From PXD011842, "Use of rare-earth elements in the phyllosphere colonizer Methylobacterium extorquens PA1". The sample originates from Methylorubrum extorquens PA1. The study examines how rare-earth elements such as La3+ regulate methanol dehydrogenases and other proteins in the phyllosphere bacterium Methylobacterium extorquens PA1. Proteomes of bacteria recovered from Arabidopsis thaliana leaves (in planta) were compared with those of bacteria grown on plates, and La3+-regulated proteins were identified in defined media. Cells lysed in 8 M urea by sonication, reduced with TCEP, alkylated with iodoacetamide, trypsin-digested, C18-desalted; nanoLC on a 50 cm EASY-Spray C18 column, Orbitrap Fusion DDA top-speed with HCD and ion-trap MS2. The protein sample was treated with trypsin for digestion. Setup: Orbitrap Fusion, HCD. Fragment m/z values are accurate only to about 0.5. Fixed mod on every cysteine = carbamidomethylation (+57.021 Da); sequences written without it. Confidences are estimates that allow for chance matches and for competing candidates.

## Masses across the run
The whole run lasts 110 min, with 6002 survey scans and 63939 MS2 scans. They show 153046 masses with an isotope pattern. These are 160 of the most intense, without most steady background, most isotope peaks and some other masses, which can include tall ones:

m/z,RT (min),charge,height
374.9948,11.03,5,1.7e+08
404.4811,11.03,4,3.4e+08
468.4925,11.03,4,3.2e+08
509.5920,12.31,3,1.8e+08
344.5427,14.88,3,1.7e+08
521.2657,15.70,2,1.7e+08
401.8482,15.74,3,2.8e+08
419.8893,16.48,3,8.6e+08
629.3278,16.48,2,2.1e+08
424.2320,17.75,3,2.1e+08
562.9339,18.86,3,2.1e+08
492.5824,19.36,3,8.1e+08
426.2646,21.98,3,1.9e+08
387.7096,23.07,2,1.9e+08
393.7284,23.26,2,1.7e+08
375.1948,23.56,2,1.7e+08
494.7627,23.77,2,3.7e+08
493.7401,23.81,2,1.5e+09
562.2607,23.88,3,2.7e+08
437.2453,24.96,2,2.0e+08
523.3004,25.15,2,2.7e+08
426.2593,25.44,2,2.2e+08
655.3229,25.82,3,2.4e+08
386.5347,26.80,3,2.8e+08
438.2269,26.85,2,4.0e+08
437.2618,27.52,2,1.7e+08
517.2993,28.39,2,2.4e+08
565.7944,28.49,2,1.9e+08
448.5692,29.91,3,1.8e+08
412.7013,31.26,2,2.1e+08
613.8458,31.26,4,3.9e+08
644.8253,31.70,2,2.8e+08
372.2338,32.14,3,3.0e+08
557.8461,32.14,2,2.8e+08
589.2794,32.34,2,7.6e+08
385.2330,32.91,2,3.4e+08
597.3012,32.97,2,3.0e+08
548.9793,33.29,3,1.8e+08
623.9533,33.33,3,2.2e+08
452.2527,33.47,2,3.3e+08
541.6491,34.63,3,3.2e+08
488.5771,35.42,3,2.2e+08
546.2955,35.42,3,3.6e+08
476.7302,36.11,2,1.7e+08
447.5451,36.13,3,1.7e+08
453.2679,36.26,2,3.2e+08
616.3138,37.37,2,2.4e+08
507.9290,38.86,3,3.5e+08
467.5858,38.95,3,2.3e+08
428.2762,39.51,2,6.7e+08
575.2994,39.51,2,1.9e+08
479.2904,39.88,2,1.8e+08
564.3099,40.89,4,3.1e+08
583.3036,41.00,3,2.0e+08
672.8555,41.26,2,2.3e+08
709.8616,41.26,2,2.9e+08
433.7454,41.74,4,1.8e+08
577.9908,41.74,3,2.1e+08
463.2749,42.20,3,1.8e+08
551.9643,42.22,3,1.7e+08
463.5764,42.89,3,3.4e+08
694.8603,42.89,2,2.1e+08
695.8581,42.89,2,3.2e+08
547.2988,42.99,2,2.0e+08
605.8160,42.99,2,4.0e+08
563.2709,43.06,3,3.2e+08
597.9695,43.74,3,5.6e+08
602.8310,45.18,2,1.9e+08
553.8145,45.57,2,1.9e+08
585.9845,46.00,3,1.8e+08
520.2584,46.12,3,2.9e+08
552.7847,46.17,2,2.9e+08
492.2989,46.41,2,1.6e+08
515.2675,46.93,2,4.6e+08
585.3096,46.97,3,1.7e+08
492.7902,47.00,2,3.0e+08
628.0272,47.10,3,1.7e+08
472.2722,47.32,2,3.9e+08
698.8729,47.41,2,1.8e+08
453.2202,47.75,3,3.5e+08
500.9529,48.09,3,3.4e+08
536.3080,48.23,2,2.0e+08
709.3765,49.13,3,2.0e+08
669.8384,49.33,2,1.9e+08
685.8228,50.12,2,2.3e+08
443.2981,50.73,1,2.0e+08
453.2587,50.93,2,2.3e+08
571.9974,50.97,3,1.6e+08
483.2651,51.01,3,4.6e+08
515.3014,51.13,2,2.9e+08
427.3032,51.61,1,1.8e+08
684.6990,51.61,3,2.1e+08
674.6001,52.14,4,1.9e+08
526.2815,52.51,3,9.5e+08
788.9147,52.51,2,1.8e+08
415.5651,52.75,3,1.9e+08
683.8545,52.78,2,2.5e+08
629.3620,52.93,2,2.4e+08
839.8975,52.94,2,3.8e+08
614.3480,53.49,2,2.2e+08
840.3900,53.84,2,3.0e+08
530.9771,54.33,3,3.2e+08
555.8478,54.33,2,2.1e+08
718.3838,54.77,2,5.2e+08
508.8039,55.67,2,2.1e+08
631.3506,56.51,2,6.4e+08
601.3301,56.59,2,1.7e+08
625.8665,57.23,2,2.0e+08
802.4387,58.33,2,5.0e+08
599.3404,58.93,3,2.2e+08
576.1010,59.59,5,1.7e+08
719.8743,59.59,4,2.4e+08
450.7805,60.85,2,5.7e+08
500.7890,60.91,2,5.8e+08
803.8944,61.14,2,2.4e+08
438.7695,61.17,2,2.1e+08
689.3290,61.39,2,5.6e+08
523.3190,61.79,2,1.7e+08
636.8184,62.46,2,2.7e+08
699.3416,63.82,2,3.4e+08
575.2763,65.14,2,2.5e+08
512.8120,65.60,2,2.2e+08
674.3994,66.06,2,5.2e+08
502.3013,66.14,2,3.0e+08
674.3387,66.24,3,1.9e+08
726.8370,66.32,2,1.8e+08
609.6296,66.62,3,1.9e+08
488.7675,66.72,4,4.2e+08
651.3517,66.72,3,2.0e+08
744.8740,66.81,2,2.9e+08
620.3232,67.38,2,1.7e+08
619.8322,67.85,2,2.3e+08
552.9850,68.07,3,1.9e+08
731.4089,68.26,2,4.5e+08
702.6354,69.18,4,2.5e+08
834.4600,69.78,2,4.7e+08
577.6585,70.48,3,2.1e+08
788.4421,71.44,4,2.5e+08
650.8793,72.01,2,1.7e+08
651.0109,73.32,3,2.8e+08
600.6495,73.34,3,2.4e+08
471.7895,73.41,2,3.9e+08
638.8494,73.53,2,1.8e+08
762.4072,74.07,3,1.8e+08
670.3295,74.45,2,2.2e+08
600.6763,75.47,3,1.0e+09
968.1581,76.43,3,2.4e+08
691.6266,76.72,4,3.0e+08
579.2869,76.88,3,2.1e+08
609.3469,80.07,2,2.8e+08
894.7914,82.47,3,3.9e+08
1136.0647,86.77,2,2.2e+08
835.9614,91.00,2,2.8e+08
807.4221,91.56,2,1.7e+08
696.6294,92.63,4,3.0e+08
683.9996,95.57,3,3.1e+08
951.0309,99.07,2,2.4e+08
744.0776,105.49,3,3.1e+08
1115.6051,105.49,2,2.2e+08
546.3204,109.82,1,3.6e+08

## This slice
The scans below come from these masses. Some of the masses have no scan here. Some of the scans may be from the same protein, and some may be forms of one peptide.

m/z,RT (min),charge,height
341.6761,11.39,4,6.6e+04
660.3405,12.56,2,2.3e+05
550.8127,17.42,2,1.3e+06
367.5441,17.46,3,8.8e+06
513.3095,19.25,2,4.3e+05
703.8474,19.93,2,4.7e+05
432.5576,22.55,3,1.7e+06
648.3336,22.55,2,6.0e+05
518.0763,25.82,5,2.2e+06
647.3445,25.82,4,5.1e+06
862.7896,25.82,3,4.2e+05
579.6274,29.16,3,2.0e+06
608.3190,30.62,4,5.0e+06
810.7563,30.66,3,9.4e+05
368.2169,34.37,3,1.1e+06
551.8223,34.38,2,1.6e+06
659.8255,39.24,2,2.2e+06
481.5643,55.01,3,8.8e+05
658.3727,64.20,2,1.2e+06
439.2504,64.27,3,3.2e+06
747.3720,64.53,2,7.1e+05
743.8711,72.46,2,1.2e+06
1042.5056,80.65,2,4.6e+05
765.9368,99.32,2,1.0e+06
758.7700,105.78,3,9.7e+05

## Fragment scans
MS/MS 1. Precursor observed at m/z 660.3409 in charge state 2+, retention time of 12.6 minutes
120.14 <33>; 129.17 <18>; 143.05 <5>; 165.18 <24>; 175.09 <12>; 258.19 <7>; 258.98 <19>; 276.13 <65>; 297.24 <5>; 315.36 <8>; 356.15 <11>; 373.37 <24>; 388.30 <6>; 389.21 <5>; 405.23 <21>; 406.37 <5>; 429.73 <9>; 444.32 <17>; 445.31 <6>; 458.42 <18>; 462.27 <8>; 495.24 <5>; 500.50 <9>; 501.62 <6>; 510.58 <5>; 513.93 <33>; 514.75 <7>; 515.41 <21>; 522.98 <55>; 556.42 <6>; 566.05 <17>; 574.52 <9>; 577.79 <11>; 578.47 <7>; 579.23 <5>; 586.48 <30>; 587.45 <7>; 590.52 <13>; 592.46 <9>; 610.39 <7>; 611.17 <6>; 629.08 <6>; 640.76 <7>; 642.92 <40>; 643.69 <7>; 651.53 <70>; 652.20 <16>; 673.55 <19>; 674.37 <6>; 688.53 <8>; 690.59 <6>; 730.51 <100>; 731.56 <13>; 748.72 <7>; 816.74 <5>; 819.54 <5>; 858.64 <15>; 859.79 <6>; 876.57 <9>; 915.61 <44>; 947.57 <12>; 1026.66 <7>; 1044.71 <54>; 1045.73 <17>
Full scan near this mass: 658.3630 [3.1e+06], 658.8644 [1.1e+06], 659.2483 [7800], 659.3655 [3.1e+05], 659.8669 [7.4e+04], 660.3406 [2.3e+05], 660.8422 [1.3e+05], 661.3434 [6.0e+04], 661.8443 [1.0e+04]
Hits:
1) FQEGKGSAAAPTR (0.99)
Ions assigned:
ion	m/z
b2 or y2	276.13
y3	373.37
b3-NH3	388.30
b3	405.23
b3 isotope	406.37
b4-H2O or y4	444.32
y10++	458.42
b4	462.27
y11-H2O++ or b11-H2O++	513.93
y5	515.41
y11++ or b11++	522.98
y6	586.48
y6 isotope	587.45
b5	590.52
prec-H2O++	651.53
y7	673.55
y7 isotope	674.37
y8	730.51
y8 isotope	731.56
y9	858.64
y9 isotope	859.79
b9	876.57
y10	915.61
b10	947.57
y11	1044.71
y11 isotope	1045.73

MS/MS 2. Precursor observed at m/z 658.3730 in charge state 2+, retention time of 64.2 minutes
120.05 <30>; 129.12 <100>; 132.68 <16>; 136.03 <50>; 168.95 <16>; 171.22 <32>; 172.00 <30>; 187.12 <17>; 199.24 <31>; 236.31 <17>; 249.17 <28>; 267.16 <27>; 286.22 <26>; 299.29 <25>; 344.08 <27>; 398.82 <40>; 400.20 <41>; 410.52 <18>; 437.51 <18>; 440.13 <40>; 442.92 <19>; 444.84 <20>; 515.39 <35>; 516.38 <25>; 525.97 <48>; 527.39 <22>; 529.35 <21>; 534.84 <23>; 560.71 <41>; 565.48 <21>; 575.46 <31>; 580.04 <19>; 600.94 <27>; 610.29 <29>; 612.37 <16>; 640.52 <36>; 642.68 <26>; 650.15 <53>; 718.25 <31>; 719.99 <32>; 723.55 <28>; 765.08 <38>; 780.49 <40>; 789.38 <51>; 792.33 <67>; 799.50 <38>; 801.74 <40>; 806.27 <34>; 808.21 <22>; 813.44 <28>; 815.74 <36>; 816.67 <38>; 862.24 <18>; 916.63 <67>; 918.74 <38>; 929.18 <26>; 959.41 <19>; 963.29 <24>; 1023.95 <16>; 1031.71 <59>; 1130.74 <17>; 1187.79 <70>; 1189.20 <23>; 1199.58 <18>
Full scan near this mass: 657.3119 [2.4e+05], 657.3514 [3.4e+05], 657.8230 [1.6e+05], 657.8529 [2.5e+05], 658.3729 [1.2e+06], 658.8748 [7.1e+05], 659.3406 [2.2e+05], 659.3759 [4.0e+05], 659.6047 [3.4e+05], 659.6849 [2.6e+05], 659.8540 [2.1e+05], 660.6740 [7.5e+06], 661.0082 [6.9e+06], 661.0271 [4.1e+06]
Hits:
1) KGVLEFLEQRP (0.99)
Ions assigned:
ion	m/z
immonium F	120.05
b3-H2O	267.16
y3	400.20
b5	527.39
y4	529.35
b10++	600.94
y5	642.68
y6	789.38
b8	916.63
y7	918.74
y8	1031.71
y9	1130.74
y10	1187.79

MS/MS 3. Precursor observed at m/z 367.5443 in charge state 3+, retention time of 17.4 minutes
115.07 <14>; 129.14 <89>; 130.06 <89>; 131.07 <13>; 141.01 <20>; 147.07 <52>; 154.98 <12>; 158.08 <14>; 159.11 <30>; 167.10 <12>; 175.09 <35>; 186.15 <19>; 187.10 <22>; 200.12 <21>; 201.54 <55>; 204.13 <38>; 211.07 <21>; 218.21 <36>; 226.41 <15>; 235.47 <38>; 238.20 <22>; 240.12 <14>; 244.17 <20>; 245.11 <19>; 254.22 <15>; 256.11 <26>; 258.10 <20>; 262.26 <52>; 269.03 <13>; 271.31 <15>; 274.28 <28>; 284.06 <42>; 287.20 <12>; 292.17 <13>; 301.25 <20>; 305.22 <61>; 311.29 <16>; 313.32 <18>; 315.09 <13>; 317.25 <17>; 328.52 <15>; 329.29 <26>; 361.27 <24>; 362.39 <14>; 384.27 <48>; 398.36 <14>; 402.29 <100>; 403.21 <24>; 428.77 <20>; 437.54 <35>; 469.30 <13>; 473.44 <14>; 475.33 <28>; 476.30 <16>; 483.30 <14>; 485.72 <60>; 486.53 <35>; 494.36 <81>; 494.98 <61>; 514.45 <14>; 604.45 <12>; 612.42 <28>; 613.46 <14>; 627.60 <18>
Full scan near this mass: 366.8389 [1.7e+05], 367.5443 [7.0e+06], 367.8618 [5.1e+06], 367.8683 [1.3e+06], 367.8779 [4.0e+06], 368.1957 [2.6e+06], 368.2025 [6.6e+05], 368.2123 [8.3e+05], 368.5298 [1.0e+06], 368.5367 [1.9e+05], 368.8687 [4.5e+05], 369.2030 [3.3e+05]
Hits:
1) LNRLENVSR (0.99)
Ions assigned:
ion	m/z
y1	175.09
a2	200.12
y4++	238.20
y2	262.26
y3	361.27
b3	384.27
y7++	437.54
y4	475.33
y8++	494.36
y5	604.45

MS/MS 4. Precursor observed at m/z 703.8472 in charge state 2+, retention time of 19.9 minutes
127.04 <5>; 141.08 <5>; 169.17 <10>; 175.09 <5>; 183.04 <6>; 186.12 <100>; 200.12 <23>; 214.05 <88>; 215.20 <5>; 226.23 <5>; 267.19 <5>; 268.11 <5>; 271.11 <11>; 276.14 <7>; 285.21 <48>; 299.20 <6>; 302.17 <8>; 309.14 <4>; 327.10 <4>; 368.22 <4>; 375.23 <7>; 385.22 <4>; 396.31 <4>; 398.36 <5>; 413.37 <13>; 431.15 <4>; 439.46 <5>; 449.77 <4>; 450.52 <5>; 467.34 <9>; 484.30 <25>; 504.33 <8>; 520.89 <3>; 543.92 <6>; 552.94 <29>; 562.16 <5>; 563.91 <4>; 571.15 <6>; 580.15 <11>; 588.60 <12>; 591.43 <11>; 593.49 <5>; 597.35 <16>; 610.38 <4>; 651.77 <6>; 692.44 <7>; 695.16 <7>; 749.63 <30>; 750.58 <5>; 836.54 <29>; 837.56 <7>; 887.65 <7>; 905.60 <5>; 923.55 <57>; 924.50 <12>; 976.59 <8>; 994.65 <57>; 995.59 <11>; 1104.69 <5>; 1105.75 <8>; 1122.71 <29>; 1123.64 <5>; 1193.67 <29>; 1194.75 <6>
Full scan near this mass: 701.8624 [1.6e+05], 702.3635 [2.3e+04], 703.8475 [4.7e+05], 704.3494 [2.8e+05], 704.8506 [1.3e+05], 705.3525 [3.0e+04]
Hits:
1) NVAQASSGTSEVTR (0.99)
Ions assigned:
ion	m/z
y1	175.09
a2	186.12
b2	214.05
b3-H2O	267.19
b3-NH3	268.11
y2	276.14
b3	285.21
a4	385.22
b4-NH3	396.31
b4	413.37
b5-NH3	467.34
b5	484.30
y4	504.33
y11-H2O++	552.94
y12-H2O++	588.60
y5	591.43
y12++	597.35
y6	692.44
y7	749.63
y7 isotope	750.58
y8	836.54
y8 isotope	837.56
y9-H2O	905.60
y9	923.55
y9 isotope	924.50
y10-H2O	976.59
y10	994.65
y10 isotope	995.59
y11-H2O	1104.69
y11-NH3	1105.75
y11	1122.71
y11 isotope	1123.64
y12	1193.67
y12 isotope	1194.75

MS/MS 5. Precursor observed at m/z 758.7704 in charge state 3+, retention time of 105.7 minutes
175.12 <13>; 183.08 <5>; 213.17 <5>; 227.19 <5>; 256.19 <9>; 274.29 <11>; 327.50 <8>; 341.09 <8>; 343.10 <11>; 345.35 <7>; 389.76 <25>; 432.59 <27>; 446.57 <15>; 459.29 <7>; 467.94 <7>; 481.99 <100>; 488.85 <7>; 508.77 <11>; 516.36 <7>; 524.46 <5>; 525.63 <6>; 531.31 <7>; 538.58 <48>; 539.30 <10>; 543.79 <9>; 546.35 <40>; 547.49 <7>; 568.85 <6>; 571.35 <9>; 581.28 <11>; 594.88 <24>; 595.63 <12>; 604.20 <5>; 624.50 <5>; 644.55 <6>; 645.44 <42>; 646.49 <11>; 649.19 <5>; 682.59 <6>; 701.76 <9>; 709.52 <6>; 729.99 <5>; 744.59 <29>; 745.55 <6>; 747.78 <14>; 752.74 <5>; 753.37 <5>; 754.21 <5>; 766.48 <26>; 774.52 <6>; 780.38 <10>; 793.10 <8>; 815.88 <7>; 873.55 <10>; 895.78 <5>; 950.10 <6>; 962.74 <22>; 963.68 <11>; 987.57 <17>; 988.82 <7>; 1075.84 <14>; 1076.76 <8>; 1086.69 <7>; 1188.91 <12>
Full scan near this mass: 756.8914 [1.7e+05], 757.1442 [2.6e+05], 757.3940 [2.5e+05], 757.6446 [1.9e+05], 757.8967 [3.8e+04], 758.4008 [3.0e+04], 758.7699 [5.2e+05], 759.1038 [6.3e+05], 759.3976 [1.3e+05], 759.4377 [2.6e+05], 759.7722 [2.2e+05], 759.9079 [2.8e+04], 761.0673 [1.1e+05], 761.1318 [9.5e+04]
Hits:
1) VRPEAAGPLALIVNEVVSNAVR (0.99)
Ions assigned:
ion	m/z
y1	175.12
b2	256.19
y2	274.29
y3	345.35
b8++	389.76
b9++	446.57
y4	459.29
b10++	481.99
b11++	538.58
y10++	543.79
y5	546.35
y5 isotope	547.49
b12++	594.88
b6	624.50
b13++	644.55
y6	645.44
y6 isotope	646.49
b14++	701.76
y7	744.59
y7 isotope	745.55
y8	873.55
b10	962.74
b10 isotope	963.68
y9	987.57
b11	1075.84
b11 isotope	1076.76
y10	1086.69
b12	1188.91

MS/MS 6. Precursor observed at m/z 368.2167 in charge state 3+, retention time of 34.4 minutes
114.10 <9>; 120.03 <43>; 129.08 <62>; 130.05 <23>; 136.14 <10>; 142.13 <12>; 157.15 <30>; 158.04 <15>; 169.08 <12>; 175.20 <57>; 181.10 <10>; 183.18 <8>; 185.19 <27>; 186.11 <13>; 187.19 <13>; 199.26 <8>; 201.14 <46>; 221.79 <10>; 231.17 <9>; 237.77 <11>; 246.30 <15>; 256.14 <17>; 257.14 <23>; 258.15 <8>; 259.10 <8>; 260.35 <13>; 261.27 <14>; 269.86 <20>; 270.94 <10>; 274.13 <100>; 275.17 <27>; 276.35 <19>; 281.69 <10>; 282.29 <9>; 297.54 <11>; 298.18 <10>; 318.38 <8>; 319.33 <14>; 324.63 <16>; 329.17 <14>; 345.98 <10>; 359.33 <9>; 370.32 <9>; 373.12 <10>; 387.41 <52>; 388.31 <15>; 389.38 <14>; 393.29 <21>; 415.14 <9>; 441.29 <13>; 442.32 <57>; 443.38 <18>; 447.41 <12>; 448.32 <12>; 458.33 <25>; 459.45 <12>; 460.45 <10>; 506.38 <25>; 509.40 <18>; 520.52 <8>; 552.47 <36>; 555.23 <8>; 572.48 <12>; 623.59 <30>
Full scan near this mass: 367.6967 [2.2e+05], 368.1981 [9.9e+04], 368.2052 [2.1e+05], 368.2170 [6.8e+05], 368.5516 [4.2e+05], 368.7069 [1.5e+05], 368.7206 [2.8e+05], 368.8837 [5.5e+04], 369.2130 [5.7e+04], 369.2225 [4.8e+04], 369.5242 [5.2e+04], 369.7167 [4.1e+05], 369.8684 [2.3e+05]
Hits:
1) KFPSANAIVR (0.99)
Ions assigned:
ion	m/z
immonium F	120.03
y1	175.20
y2	274.13
y3	387.41
y3 isotope	388.31
b4-H2O	442.32
b4-H2O isotope	443.38
y4	458.33
y5	572.48

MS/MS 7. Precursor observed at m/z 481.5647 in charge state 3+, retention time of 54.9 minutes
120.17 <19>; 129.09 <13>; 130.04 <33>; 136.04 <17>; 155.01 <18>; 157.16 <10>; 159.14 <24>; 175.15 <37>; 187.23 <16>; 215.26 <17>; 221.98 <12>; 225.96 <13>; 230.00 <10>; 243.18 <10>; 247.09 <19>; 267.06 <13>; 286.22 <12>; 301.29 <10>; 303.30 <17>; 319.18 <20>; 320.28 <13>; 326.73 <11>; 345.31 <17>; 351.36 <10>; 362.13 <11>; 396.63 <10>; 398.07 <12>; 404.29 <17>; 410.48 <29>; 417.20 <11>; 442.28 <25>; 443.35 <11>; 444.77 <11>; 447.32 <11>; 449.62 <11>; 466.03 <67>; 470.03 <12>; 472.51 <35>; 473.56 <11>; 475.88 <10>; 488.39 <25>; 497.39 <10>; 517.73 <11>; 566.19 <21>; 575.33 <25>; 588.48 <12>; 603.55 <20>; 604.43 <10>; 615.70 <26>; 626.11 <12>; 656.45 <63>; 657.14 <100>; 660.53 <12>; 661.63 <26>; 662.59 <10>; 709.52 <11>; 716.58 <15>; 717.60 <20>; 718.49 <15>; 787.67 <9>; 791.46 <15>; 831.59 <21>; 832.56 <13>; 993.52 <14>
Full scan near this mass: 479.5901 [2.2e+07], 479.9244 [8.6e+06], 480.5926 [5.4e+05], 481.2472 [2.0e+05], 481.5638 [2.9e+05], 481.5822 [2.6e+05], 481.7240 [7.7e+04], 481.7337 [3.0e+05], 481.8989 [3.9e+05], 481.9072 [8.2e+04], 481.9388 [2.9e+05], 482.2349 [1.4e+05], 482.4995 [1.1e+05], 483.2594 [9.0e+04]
Hits: no confident match

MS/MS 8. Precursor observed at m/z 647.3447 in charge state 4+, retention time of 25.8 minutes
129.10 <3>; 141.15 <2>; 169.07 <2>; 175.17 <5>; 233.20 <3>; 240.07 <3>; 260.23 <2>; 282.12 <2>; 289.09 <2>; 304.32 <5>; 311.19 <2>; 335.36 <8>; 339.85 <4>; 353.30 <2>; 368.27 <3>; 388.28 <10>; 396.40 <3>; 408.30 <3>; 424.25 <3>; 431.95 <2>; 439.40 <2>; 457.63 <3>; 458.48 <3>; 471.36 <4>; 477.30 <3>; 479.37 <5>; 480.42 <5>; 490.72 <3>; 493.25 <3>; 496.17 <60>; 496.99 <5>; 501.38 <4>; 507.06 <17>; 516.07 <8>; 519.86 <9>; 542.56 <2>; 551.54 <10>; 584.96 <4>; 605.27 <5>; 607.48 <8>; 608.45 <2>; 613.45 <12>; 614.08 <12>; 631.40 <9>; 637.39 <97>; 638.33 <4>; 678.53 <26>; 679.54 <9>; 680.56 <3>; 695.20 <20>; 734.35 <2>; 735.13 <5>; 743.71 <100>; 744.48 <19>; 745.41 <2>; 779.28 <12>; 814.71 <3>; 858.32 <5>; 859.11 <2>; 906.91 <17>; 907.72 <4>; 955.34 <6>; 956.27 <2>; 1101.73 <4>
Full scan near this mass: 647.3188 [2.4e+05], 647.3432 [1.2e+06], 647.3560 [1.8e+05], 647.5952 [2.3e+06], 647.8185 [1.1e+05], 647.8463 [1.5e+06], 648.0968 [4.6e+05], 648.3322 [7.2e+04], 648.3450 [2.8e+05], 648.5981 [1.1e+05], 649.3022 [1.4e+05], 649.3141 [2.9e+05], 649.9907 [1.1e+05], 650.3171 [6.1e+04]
Hits:
1) KAPAPAAAPPSAAPYGTNPGEGRPGKR (0.99)
Ions assigned:
ion	m/z
y1	175.17
b4	368.27
b9++	388.28
y4-H2O	439.40
y14+++	496.17
b12-H2O++	507.06
b12++	516.07
y15+++	519.86
b13++	551.54
b7	607.48
b7 isotope	608.45
y5	613.45
y19-H2O+++ or y19-NH3+++	631.40
y19+++	637.39
b8	678.53
b8 isotope	679.54
y13++	695.20
y14++	743.71
y15++	779.28
y18++	906.91
y19++	955.34
b13	1101.73

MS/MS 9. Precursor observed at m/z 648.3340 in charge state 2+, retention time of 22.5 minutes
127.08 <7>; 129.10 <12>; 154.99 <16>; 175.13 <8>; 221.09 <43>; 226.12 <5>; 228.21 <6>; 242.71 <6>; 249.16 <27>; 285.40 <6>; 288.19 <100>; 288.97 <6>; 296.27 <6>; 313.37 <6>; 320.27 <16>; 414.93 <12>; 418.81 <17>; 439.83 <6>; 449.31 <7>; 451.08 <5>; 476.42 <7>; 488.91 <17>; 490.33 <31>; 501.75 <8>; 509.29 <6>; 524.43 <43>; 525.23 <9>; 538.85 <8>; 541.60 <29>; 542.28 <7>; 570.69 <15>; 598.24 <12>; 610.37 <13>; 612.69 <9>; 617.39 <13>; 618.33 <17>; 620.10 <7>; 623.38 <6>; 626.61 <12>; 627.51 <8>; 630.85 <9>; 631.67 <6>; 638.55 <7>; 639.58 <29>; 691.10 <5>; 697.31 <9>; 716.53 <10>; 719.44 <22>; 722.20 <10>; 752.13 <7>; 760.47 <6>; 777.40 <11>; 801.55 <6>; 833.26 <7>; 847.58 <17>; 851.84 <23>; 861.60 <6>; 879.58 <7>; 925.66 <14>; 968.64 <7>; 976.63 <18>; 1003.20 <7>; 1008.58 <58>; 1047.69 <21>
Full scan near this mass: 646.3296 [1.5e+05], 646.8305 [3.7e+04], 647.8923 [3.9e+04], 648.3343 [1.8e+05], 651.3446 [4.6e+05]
Hits:
1) TFAEQTKSDLR (0.99)
Ions assigned:
ion	m/z
y1	175.13
a2	221.09
b2	249.16
y2	288.19
b3	320.27
b4	449.31
y8++	488.91
y4	490.33
y9++	524.43
y5	618.33
prec-H2O++	639.58
y6	719.44
y7	847.58
y8	976.63
b9	1008.58
y9	1047.69

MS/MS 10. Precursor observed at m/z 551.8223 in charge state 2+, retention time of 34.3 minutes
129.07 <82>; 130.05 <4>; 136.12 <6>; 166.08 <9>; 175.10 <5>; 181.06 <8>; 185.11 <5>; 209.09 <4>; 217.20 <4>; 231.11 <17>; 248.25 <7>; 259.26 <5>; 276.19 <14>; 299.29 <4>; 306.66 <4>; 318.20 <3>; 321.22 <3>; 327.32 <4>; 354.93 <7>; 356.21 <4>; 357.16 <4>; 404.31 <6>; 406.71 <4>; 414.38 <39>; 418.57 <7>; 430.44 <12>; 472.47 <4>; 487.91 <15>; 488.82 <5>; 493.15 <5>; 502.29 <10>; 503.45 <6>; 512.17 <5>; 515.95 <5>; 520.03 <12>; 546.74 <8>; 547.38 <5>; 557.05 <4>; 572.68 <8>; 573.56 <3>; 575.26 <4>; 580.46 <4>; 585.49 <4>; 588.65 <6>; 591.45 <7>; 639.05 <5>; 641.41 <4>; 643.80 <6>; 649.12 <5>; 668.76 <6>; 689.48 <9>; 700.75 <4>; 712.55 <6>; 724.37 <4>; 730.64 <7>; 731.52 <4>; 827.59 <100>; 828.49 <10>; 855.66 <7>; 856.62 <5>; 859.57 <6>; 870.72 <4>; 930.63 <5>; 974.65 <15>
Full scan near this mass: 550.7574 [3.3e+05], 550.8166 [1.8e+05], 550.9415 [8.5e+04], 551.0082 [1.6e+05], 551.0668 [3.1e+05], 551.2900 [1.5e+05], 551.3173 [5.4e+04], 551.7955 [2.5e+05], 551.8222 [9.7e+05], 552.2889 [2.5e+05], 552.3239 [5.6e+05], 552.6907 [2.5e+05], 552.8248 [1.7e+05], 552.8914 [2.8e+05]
Hits:
1) KFPSANAIVR (0.99)
Ions assigned:
ion	m/z
y1	175.10
a2	248.25
b2-NH3	259.26
b2	276.19
b3-NH3	356.21
y8++	414.38
y9++	487.91
y7-H2O	712.55
y7	730.64
y7 isotope	731.52
y8	827.59
y8 isotope	828.49
y9	974.65

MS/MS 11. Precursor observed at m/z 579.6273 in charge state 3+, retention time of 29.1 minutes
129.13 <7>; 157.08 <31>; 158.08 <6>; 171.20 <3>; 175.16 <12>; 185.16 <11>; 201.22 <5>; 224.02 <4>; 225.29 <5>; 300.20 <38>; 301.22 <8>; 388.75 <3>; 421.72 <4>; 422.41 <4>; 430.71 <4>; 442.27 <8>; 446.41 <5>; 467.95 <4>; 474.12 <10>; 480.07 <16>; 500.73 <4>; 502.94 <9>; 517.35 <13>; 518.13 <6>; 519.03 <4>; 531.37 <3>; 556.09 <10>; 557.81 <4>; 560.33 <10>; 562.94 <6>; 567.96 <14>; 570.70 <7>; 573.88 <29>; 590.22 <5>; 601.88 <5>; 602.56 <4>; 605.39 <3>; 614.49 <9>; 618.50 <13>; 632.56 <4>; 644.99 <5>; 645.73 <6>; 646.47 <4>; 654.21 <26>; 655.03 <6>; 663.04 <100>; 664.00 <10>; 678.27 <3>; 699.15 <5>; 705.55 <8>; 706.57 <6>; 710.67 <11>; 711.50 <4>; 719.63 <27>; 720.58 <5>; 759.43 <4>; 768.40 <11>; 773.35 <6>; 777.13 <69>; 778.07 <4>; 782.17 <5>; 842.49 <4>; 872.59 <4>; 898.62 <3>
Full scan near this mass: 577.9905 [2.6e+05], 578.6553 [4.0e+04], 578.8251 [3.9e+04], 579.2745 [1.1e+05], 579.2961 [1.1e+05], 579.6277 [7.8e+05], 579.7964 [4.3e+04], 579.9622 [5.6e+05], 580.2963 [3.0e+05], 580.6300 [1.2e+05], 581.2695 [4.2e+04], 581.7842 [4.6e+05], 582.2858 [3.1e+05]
Hits:
1) ALDLPNRDHSTAVGDR (0.99)
Ions assigned:
ion	m/z
y1-H2O or a2	157.08
y1	175.16
b2	185.16
b3	300.20
y8++	421.72
y12+++	442.27
y4	446.41
y13+++	480.07
y5	517.35
y15+++	556.09
b10++	560.33
prec-H2O+++	573.88
y11++	614.49
y6	618.50
b12++	646.47
y12++	663.04
y7	705.55
y13++	719.63
y14++	777.13
y8	842.49

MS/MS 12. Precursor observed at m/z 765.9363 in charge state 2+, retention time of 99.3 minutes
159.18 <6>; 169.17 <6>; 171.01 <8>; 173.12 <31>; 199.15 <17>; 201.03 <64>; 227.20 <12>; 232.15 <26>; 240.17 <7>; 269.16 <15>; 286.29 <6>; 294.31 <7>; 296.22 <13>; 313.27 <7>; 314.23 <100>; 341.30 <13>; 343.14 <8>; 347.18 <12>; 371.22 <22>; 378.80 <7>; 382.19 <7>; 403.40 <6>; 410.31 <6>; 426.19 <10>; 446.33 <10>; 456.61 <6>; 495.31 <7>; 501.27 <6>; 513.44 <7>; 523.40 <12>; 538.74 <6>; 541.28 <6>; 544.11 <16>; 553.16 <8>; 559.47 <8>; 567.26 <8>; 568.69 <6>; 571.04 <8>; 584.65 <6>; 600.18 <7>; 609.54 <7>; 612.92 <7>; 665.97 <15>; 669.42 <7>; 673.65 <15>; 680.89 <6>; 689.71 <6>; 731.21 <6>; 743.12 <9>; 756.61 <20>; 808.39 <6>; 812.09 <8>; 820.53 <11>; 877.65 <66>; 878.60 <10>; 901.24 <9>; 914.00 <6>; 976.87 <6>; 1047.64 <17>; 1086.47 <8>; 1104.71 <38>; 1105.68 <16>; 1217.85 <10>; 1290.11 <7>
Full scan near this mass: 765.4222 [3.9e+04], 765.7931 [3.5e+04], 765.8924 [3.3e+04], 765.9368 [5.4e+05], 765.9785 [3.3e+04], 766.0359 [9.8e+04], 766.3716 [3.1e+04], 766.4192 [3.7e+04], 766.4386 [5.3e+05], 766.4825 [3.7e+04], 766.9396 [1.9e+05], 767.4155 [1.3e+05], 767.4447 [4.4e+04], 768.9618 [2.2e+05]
Hits:
1) SLLIGGLGFNLVDGR (0.99)
Ions assigned:
ion	m/z
a2	173.12
b2	201.03
y2	232.15
a3	286.29
b3-H2O	296.22
b3	314.23
y3	347.18
y4	446.33
a5	456.61
a6	513.44
b6-H2O	523.40
y11-H2O++	544.11
y11++	553.16
y5	559.47
y12++	609.54
y13++	665.97
y6	673.65
y7	820.53
y8	877.65
y8 isotope	878.60
y10	1047.64
y11	1104.71
y11 isotope	1105.68
y12	1217.85

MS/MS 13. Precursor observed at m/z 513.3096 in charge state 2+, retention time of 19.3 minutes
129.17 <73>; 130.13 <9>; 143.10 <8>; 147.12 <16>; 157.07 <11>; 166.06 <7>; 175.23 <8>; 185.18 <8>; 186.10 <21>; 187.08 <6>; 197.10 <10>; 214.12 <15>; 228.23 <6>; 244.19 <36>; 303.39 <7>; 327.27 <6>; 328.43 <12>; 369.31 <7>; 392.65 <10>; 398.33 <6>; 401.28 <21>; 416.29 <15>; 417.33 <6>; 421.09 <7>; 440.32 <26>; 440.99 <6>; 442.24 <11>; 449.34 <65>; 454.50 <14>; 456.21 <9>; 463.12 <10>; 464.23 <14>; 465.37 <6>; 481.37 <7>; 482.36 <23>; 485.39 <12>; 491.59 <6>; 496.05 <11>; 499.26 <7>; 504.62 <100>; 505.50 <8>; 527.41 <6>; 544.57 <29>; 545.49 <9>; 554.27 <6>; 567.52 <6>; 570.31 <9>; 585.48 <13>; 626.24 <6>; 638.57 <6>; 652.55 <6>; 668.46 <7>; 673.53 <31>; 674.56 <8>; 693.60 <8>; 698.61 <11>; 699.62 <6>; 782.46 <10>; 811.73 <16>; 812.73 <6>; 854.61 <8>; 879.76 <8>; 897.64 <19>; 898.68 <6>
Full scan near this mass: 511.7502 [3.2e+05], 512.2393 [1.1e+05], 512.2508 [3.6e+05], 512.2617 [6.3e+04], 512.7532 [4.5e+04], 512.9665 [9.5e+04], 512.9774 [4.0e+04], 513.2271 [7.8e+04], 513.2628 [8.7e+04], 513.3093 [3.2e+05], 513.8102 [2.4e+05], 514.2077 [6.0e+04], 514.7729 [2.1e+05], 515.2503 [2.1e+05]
Hits:
1) (pyro)-QLKEQLRK (0.99)
Ions assigned:
ion	m/z
y1-H2O	129.17
y1	147.12
a2	197.10
y2	303.39
y3-H2O	398.33
y6++	401.28
y3	416.29
b4-H2O	464.23
b4	482.36
prec-H2O++	504.62
y4-NH3	527.41
y4	544.57
y4 isotope	545.49
y5	673.53
y5 isotope	674.56
b7	879.76
y7-NH3	897.64
y7-NH3 isotope	898.68

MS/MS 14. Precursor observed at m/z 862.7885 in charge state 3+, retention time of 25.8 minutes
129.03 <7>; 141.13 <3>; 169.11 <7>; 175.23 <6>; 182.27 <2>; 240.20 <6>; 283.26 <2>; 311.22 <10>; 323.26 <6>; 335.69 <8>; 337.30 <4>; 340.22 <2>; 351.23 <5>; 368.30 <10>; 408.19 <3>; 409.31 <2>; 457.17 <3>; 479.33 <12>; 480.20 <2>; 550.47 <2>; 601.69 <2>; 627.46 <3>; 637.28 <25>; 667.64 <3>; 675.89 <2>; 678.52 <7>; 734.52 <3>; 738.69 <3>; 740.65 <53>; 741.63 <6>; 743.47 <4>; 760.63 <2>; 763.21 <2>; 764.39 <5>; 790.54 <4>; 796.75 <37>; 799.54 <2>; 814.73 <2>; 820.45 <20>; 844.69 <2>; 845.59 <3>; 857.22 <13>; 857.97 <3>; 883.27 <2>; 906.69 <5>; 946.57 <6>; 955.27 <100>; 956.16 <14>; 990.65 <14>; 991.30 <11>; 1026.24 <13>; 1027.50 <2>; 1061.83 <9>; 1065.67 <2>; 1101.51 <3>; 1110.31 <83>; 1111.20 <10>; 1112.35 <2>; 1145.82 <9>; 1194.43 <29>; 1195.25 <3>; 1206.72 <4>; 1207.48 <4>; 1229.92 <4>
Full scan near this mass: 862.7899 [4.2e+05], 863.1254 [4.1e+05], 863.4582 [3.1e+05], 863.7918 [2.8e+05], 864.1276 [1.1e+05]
Same neutral mass as scan 8, in a different charge state and at about the same time. The peaks in common include that scan's b4, b8, b13, y1, y14++, y18++, y19++ and y19+++.
Hits:
1) KAPAPAAAPPSAAPYGTNPGEGRPGKR (0.99)
Ions assigned:
ion	m/z
y1	175.23
b2-H2O	182.27
y6++	335.69
b4-NH3	351.23
b4	368.30
y4	457.17
y19+++	637.28
b8	678.52
y23+++	740.65
y14++	743.47
y25+++	796.75
y7	799.54
y26+++	820.45
y18++	906.69
y19++	955.27
y20++	990.65
y21++	1026.24
y22++	1061.83
b13	1101.51
y23++	1110.31
y24++	1145.82
y25++	1194.43
b26++	1206.72
y26++	1229.92

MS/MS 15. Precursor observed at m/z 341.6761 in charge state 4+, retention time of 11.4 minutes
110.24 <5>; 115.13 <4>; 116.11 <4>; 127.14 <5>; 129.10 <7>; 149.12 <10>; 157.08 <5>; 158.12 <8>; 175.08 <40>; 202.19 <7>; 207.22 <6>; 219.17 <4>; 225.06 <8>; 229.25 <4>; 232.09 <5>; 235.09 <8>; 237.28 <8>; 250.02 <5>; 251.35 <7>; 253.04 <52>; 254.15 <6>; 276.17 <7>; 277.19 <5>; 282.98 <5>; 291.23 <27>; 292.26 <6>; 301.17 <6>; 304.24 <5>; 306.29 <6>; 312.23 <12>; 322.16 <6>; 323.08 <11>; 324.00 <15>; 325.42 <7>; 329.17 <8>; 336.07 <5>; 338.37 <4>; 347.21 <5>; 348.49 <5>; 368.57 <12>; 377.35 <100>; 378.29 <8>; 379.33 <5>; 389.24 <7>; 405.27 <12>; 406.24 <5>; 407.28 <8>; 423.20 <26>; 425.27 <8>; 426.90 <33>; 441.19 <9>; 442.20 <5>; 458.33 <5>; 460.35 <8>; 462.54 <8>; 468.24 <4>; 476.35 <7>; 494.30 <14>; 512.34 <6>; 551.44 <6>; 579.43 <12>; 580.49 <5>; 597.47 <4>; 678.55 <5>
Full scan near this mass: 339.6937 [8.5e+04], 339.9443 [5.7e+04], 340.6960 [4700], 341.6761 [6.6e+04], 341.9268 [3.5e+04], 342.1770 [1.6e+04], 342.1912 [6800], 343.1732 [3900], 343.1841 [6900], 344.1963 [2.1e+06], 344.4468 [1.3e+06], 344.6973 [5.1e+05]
Hits:
1) DHSTAVGDRLHR (0.99)
Ions assigned:
ion	m/z
y1-NH3	158.12
y1	175.08
a2	225.06
b2-H2O	235.09
b2	253.04
y4++	291.23
y2	312.23
b3-H2O	322.16
b3-NH3	323.08
y6++	377.35
y3-H2O	407.28
b4-H2O	423.20
y3	425.27
y7++	426.90
b4	441.19
b5-H2O	494.30

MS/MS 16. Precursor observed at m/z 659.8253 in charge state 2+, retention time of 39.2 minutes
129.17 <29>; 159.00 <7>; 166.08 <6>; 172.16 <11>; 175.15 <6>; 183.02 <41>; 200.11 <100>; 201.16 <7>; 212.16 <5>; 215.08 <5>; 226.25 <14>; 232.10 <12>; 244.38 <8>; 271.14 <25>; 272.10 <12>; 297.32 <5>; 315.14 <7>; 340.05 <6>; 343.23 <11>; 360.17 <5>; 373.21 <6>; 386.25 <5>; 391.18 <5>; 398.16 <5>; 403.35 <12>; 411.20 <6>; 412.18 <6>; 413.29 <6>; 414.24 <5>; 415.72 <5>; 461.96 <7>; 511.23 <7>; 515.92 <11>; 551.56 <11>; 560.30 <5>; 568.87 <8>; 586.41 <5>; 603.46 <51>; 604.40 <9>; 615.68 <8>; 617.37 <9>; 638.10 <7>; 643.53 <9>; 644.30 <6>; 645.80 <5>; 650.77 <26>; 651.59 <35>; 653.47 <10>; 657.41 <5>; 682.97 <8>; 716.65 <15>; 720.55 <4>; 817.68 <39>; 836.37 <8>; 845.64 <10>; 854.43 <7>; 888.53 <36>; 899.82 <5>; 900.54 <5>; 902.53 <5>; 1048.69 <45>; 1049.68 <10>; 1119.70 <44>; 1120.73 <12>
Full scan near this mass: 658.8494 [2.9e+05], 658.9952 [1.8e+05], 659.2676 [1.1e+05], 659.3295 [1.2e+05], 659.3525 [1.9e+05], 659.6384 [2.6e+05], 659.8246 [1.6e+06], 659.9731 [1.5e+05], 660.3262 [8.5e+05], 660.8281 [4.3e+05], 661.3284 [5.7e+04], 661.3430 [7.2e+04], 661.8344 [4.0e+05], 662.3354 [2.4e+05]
Hits:
1) AQACATLAEVER (0.99)
Ions assigned:
ion	m/z
a2	172.16
y1	175.15
b2-NH3	183.02
b2	200.11
b3	271.14
y3-NH3	386.25
y3	403.35
y9-H2O++	515.92
y10-H2O++	551.56
y5 or b6	603.46
prec-H2O++	650.77
y6 or b7	716.65
y7	817.68
y8	888.53
y9	1048.69
y9 isotope	1049.68
y10	1119.70
y10 isotope	1120.73

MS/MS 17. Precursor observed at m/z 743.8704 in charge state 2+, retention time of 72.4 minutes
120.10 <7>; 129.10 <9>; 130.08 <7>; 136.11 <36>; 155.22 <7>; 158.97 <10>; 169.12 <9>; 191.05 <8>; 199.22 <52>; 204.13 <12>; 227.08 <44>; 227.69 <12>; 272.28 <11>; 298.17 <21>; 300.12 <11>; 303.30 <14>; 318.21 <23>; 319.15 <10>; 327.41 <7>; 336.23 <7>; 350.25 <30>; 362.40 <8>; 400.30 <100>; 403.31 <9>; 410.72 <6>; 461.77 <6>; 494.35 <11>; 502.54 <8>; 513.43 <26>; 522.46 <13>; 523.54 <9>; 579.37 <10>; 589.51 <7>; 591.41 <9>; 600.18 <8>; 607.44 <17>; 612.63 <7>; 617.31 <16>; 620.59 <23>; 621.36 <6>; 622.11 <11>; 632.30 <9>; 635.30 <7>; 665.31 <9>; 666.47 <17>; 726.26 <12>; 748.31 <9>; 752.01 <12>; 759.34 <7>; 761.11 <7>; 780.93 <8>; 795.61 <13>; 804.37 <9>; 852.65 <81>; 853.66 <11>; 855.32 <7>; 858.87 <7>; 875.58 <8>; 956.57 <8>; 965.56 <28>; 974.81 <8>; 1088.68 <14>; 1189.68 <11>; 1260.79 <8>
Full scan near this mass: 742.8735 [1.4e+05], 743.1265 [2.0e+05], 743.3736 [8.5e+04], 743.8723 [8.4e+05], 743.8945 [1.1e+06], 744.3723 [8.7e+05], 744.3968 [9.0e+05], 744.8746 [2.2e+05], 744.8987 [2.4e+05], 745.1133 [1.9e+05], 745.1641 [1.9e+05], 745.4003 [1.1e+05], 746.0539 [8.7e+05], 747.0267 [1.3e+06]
Hits:
1) ATYWLGESYLQR (0.99)
Ions assigned:
ion	m/z
immonium Y	136.11
b2-H2O	155.22
y2	303.30
b3-H2O	318.21
b3	336.23
a4	494.35
b4	522.46
y4	579.37
a5	607.44
b5-H2O	617.31
b5	635.30
y5	666.47
y6	795.61
y7	852.65
y7 isotope	853.66
y8	965.56

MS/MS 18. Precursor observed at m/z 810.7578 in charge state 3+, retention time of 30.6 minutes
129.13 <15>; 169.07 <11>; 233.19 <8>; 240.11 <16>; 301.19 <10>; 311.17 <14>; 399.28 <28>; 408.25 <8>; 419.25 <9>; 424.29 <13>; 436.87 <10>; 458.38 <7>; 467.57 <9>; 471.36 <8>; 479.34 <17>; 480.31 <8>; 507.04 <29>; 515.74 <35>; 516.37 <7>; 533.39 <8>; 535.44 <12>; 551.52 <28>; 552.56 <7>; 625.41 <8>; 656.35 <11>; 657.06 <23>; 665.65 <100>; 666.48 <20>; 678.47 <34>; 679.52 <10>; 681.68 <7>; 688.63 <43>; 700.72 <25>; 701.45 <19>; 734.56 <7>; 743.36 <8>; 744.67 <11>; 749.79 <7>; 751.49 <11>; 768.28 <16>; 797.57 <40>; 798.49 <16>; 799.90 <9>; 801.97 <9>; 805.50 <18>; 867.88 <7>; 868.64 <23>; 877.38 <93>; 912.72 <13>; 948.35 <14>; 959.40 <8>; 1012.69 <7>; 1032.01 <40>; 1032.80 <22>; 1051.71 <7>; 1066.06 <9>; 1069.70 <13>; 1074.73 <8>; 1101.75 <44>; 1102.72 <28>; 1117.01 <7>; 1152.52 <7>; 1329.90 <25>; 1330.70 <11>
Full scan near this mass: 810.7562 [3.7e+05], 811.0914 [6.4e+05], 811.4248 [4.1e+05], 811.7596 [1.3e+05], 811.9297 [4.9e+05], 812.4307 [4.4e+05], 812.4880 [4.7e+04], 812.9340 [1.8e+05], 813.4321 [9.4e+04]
Relative to scan 14, the neutral mass is about 156.09 Da lighter. Shared peaks include that scan's b8 and b13. Shifted by that mass, divided by the ion's charge: that scan's y4 to 301.19 (y3 here), y14++ to 665.65 (y13++ here), y19++ to 877.38 (y18++ here), y20++ to 912.72 (y19++ here), y21++ to 948.35 (y20++ here).
Hits:
1) KAPAPAAAPPSAAPYGTNPGEGRPGK (0.99)
Ions assigned:
ion	m/z
y1-H2O	129.13
b5++	233.19
y3	301.19
y8++	399.28
b10++	436.87
y10++ or b12-H2O++	507.04
b12++	515.74
y11++	535.44
b13++	551.52
y6-H2O	625.41
y21+++ or y13-H2O++	656.35
y13++	665.65
b8	678.47
b8 isotope	679.52
b15++	681.68
y22+++	688.63
b24+++	743.36
y24+++	744.67
b17-H2O++	751.49
y25+++	768.28
y8	797.57
y8 isotope	798.49
y18++	877.38
y19++	912.72
y20++	948.35
b21++	959.40
y22++	1032.01
y11-H2O	1051.71
y11	1069.70
b13	1101.75
b13 isotope	1102.72
y13	1329.90

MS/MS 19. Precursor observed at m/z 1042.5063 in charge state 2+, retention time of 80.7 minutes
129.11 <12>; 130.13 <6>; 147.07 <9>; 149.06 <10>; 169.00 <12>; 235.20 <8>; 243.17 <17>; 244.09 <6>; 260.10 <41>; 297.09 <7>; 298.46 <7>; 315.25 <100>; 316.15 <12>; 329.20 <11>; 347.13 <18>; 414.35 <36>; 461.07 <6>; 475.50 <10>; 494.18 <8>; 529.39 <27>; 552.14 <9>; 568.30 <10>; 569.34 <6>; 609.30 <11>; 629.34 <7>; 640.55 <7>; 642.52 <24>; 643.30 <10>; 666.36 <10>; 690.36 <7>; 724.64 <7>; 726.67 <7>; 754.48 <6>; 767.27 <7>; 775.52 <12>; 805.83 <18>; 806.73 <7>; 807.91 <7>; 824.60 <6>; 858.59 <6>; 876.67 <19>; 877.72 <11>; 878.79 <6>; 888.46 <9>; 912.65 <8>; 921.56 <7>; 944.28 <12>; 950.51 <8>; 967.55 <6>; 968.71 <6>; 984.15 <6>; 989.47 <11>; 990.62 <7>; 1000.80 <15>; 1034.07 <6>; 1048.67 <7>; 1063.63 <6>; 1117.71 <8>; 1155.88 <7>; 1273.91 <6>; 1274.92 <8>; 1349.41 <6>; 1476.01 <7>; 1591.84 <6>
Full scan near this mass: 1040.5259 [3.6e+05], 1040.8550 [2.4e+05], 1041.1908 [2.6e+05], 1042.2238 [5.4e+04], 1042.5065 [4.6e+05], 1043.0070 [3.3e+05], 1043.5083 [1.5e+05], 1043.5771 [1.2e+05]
Hits:
1) MQSFDSDGVQIAYIDVPAK (0.99)
Ions assigned:
ion	m/z
y1-H2O	129.11
y1	147.07
b2-NH3	243.17
b2	260.10
y3	315.25
b3-H2O	329.20
b3	347.13
y4	414.35
b4	494.18
y5	529.39
b5	609.30
y6	642.52
y8-H2O	858.59
y8	876.67
y8 isotope	877.72
b9-NH3	950.51
b9	967.55
y9	989.47
y9 isotope	990.62
y10	1117.71
y12	1273.91
y14	1476.01

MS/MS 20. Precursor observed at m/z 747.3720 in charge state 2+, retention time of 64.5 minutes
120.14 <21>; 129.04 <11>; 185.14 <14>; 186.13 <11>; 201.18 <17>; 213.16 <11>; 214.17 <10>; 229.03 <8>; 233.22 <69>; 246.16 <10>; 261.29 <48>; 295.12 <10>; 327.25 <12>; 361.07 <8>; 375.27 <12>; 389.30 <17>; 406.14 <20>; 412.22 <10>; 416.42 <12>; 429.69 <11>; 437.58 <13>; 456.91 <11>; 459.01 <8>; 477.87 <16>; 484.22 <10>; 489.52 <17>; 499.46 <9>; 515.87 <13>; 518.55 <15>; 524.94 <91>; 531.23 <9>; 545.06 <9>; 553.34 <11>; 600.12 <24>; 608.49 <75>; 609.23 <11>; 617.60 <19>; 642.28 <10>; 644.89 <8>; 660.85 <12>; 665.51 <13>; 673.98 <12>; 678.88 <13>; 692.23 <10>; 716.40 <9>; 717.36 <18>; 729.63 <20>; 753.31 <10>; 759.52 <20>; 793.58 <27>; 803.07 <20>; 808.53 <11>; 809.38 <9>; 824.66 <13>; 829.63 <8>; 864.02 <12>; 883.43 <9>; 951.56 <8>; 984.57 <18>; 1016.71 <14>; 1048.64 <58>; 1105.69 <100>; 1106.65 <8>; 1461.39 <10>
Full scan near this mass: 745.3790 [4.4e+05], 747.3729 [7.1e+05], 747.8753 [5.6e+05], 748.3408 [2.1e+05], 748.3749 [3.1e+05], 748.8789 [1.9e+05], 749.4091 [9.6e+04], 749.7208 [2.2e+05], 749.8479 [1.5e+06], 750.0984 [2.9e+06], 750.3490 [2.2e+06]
Hits:
1) FLQGPGTDFDAVAR (0.99)
Ions assigned:
ion	m/z
a2	233.22
y2	246.16
b2	261.29
y3-H2O	327.25
b3	389.30
y4	416.42
y10++	524.94
y11++	553.34
y12-H2O++	608.49
y12++	617.60
y13++	673.98
y7	793.58
y9	951.56
y10	1048.64
y11	1105.69
y11 isotope	1106.65

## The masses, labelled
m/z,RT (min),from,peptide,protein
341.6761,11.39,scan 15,DHSTAVGDRLHR,Alpha/beta hydrolase (A0A1S1P105)
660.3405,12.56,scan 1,FQEGKGSAAAPTR,a variant or close relative of ybgF
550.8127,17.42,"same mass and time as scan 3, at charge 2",LNRLENVSR,ybgF
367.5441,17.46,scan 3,LNRLENVSR,ybgF
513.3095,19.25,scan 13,(pyro)-QLKEQLRK,ybgF
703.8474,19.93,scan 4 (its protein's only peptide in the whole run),NVAQASSGTSEVTR,HAMP domain-containing protein (A0AAX3WJY5) (rests on one peptide)
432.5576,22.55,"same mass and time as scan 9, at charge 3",TFAEQTKSDLR,Alpha/beta hydrolase (A0A1S1P105)
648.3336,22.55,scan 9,TFAEQTKSDLR,Alpha/beta hydrolase (A0A1S1P105)
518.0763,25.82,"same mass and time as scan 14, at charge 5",KAPAPAAAPPSAAPYGTNPGEGRPGKR,ybgF
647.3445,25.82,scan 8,KAPAPAAAPPSAAPYGTNPGEGRPGKR,ybgF
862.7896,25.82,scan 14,KAPAPAAAPPSAAPYGTNPGEGRPGKR,ybgF
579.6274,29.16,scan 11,ALDLPNRDHSTAVGDR,Alpha/beta hydrolase (A0A1S1P105)
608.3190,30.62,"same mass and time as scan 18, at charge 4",KAPAPAAAPPSAAPYGTNPGEGRPGK,ybgF
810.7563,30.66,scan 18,KAPAPAAAPPSAAPYGTNPGEGRPGK,ybgF
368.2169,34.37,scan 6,KFPSANAIVR,ybgF
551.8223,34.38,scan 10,KFPSANAIVR,ybgF
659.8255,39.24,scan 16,AQACATLAEVER,ybgF
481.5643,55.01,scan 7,unknown,-
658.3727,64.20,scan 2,KGVLEFLEQRP,Alpha/beta hydrolase (A0A1S1P105)
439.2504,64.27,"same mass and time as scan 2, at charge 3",KGVLEFLEQRP,Alpha/beta hydrolase (A0A1S1P105)
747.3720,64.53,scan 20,FLQGPGTDFDAVAR,PAS domain-containing protein (A0AAX3WCX0)
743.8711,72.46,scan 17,ATYWLGESYLQR,ybgF
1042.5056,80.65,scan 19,MQSFDSDGVQIAYIDVPAK,Alpha/beta hydrolase (A0A1S1P105)
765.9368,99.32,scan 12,SLLIGGLGFNLVDGR,Alpha/beta hydrolase (A0A1S1P105)
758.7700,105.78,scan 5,VRPEAAGPLALIVNEVVSNAVR,PAS domain-containing protein (A0AAX3WCX0)

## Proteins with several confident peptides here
- Scans 1, 3, 6, 8, 10, 13, 14, 16, 17 and 18: 8 peptides of Cell division coordinator CpoB (ybgF, A0AAX3WMS9, Methylorubrum extorquens) or of its close relatives.
- Scans 2, 9, 11, 12, 15 and 19: 6 peptides of Alpha/beta hydrolase (BK022_10695, A0A1S1P105, Methylorubrum extorquens). These scans cover residues 1-19, 126-140, 168-178 and 229-258 of its 258 residues.
- Scans 5 and 20: 2 peptides of PAS domain-containing protein (KEC54_18075, A0AAX3WCX0, Methylorubrum extorquens). These scans cover residues 73-86 and 254-275 of its 354 residues.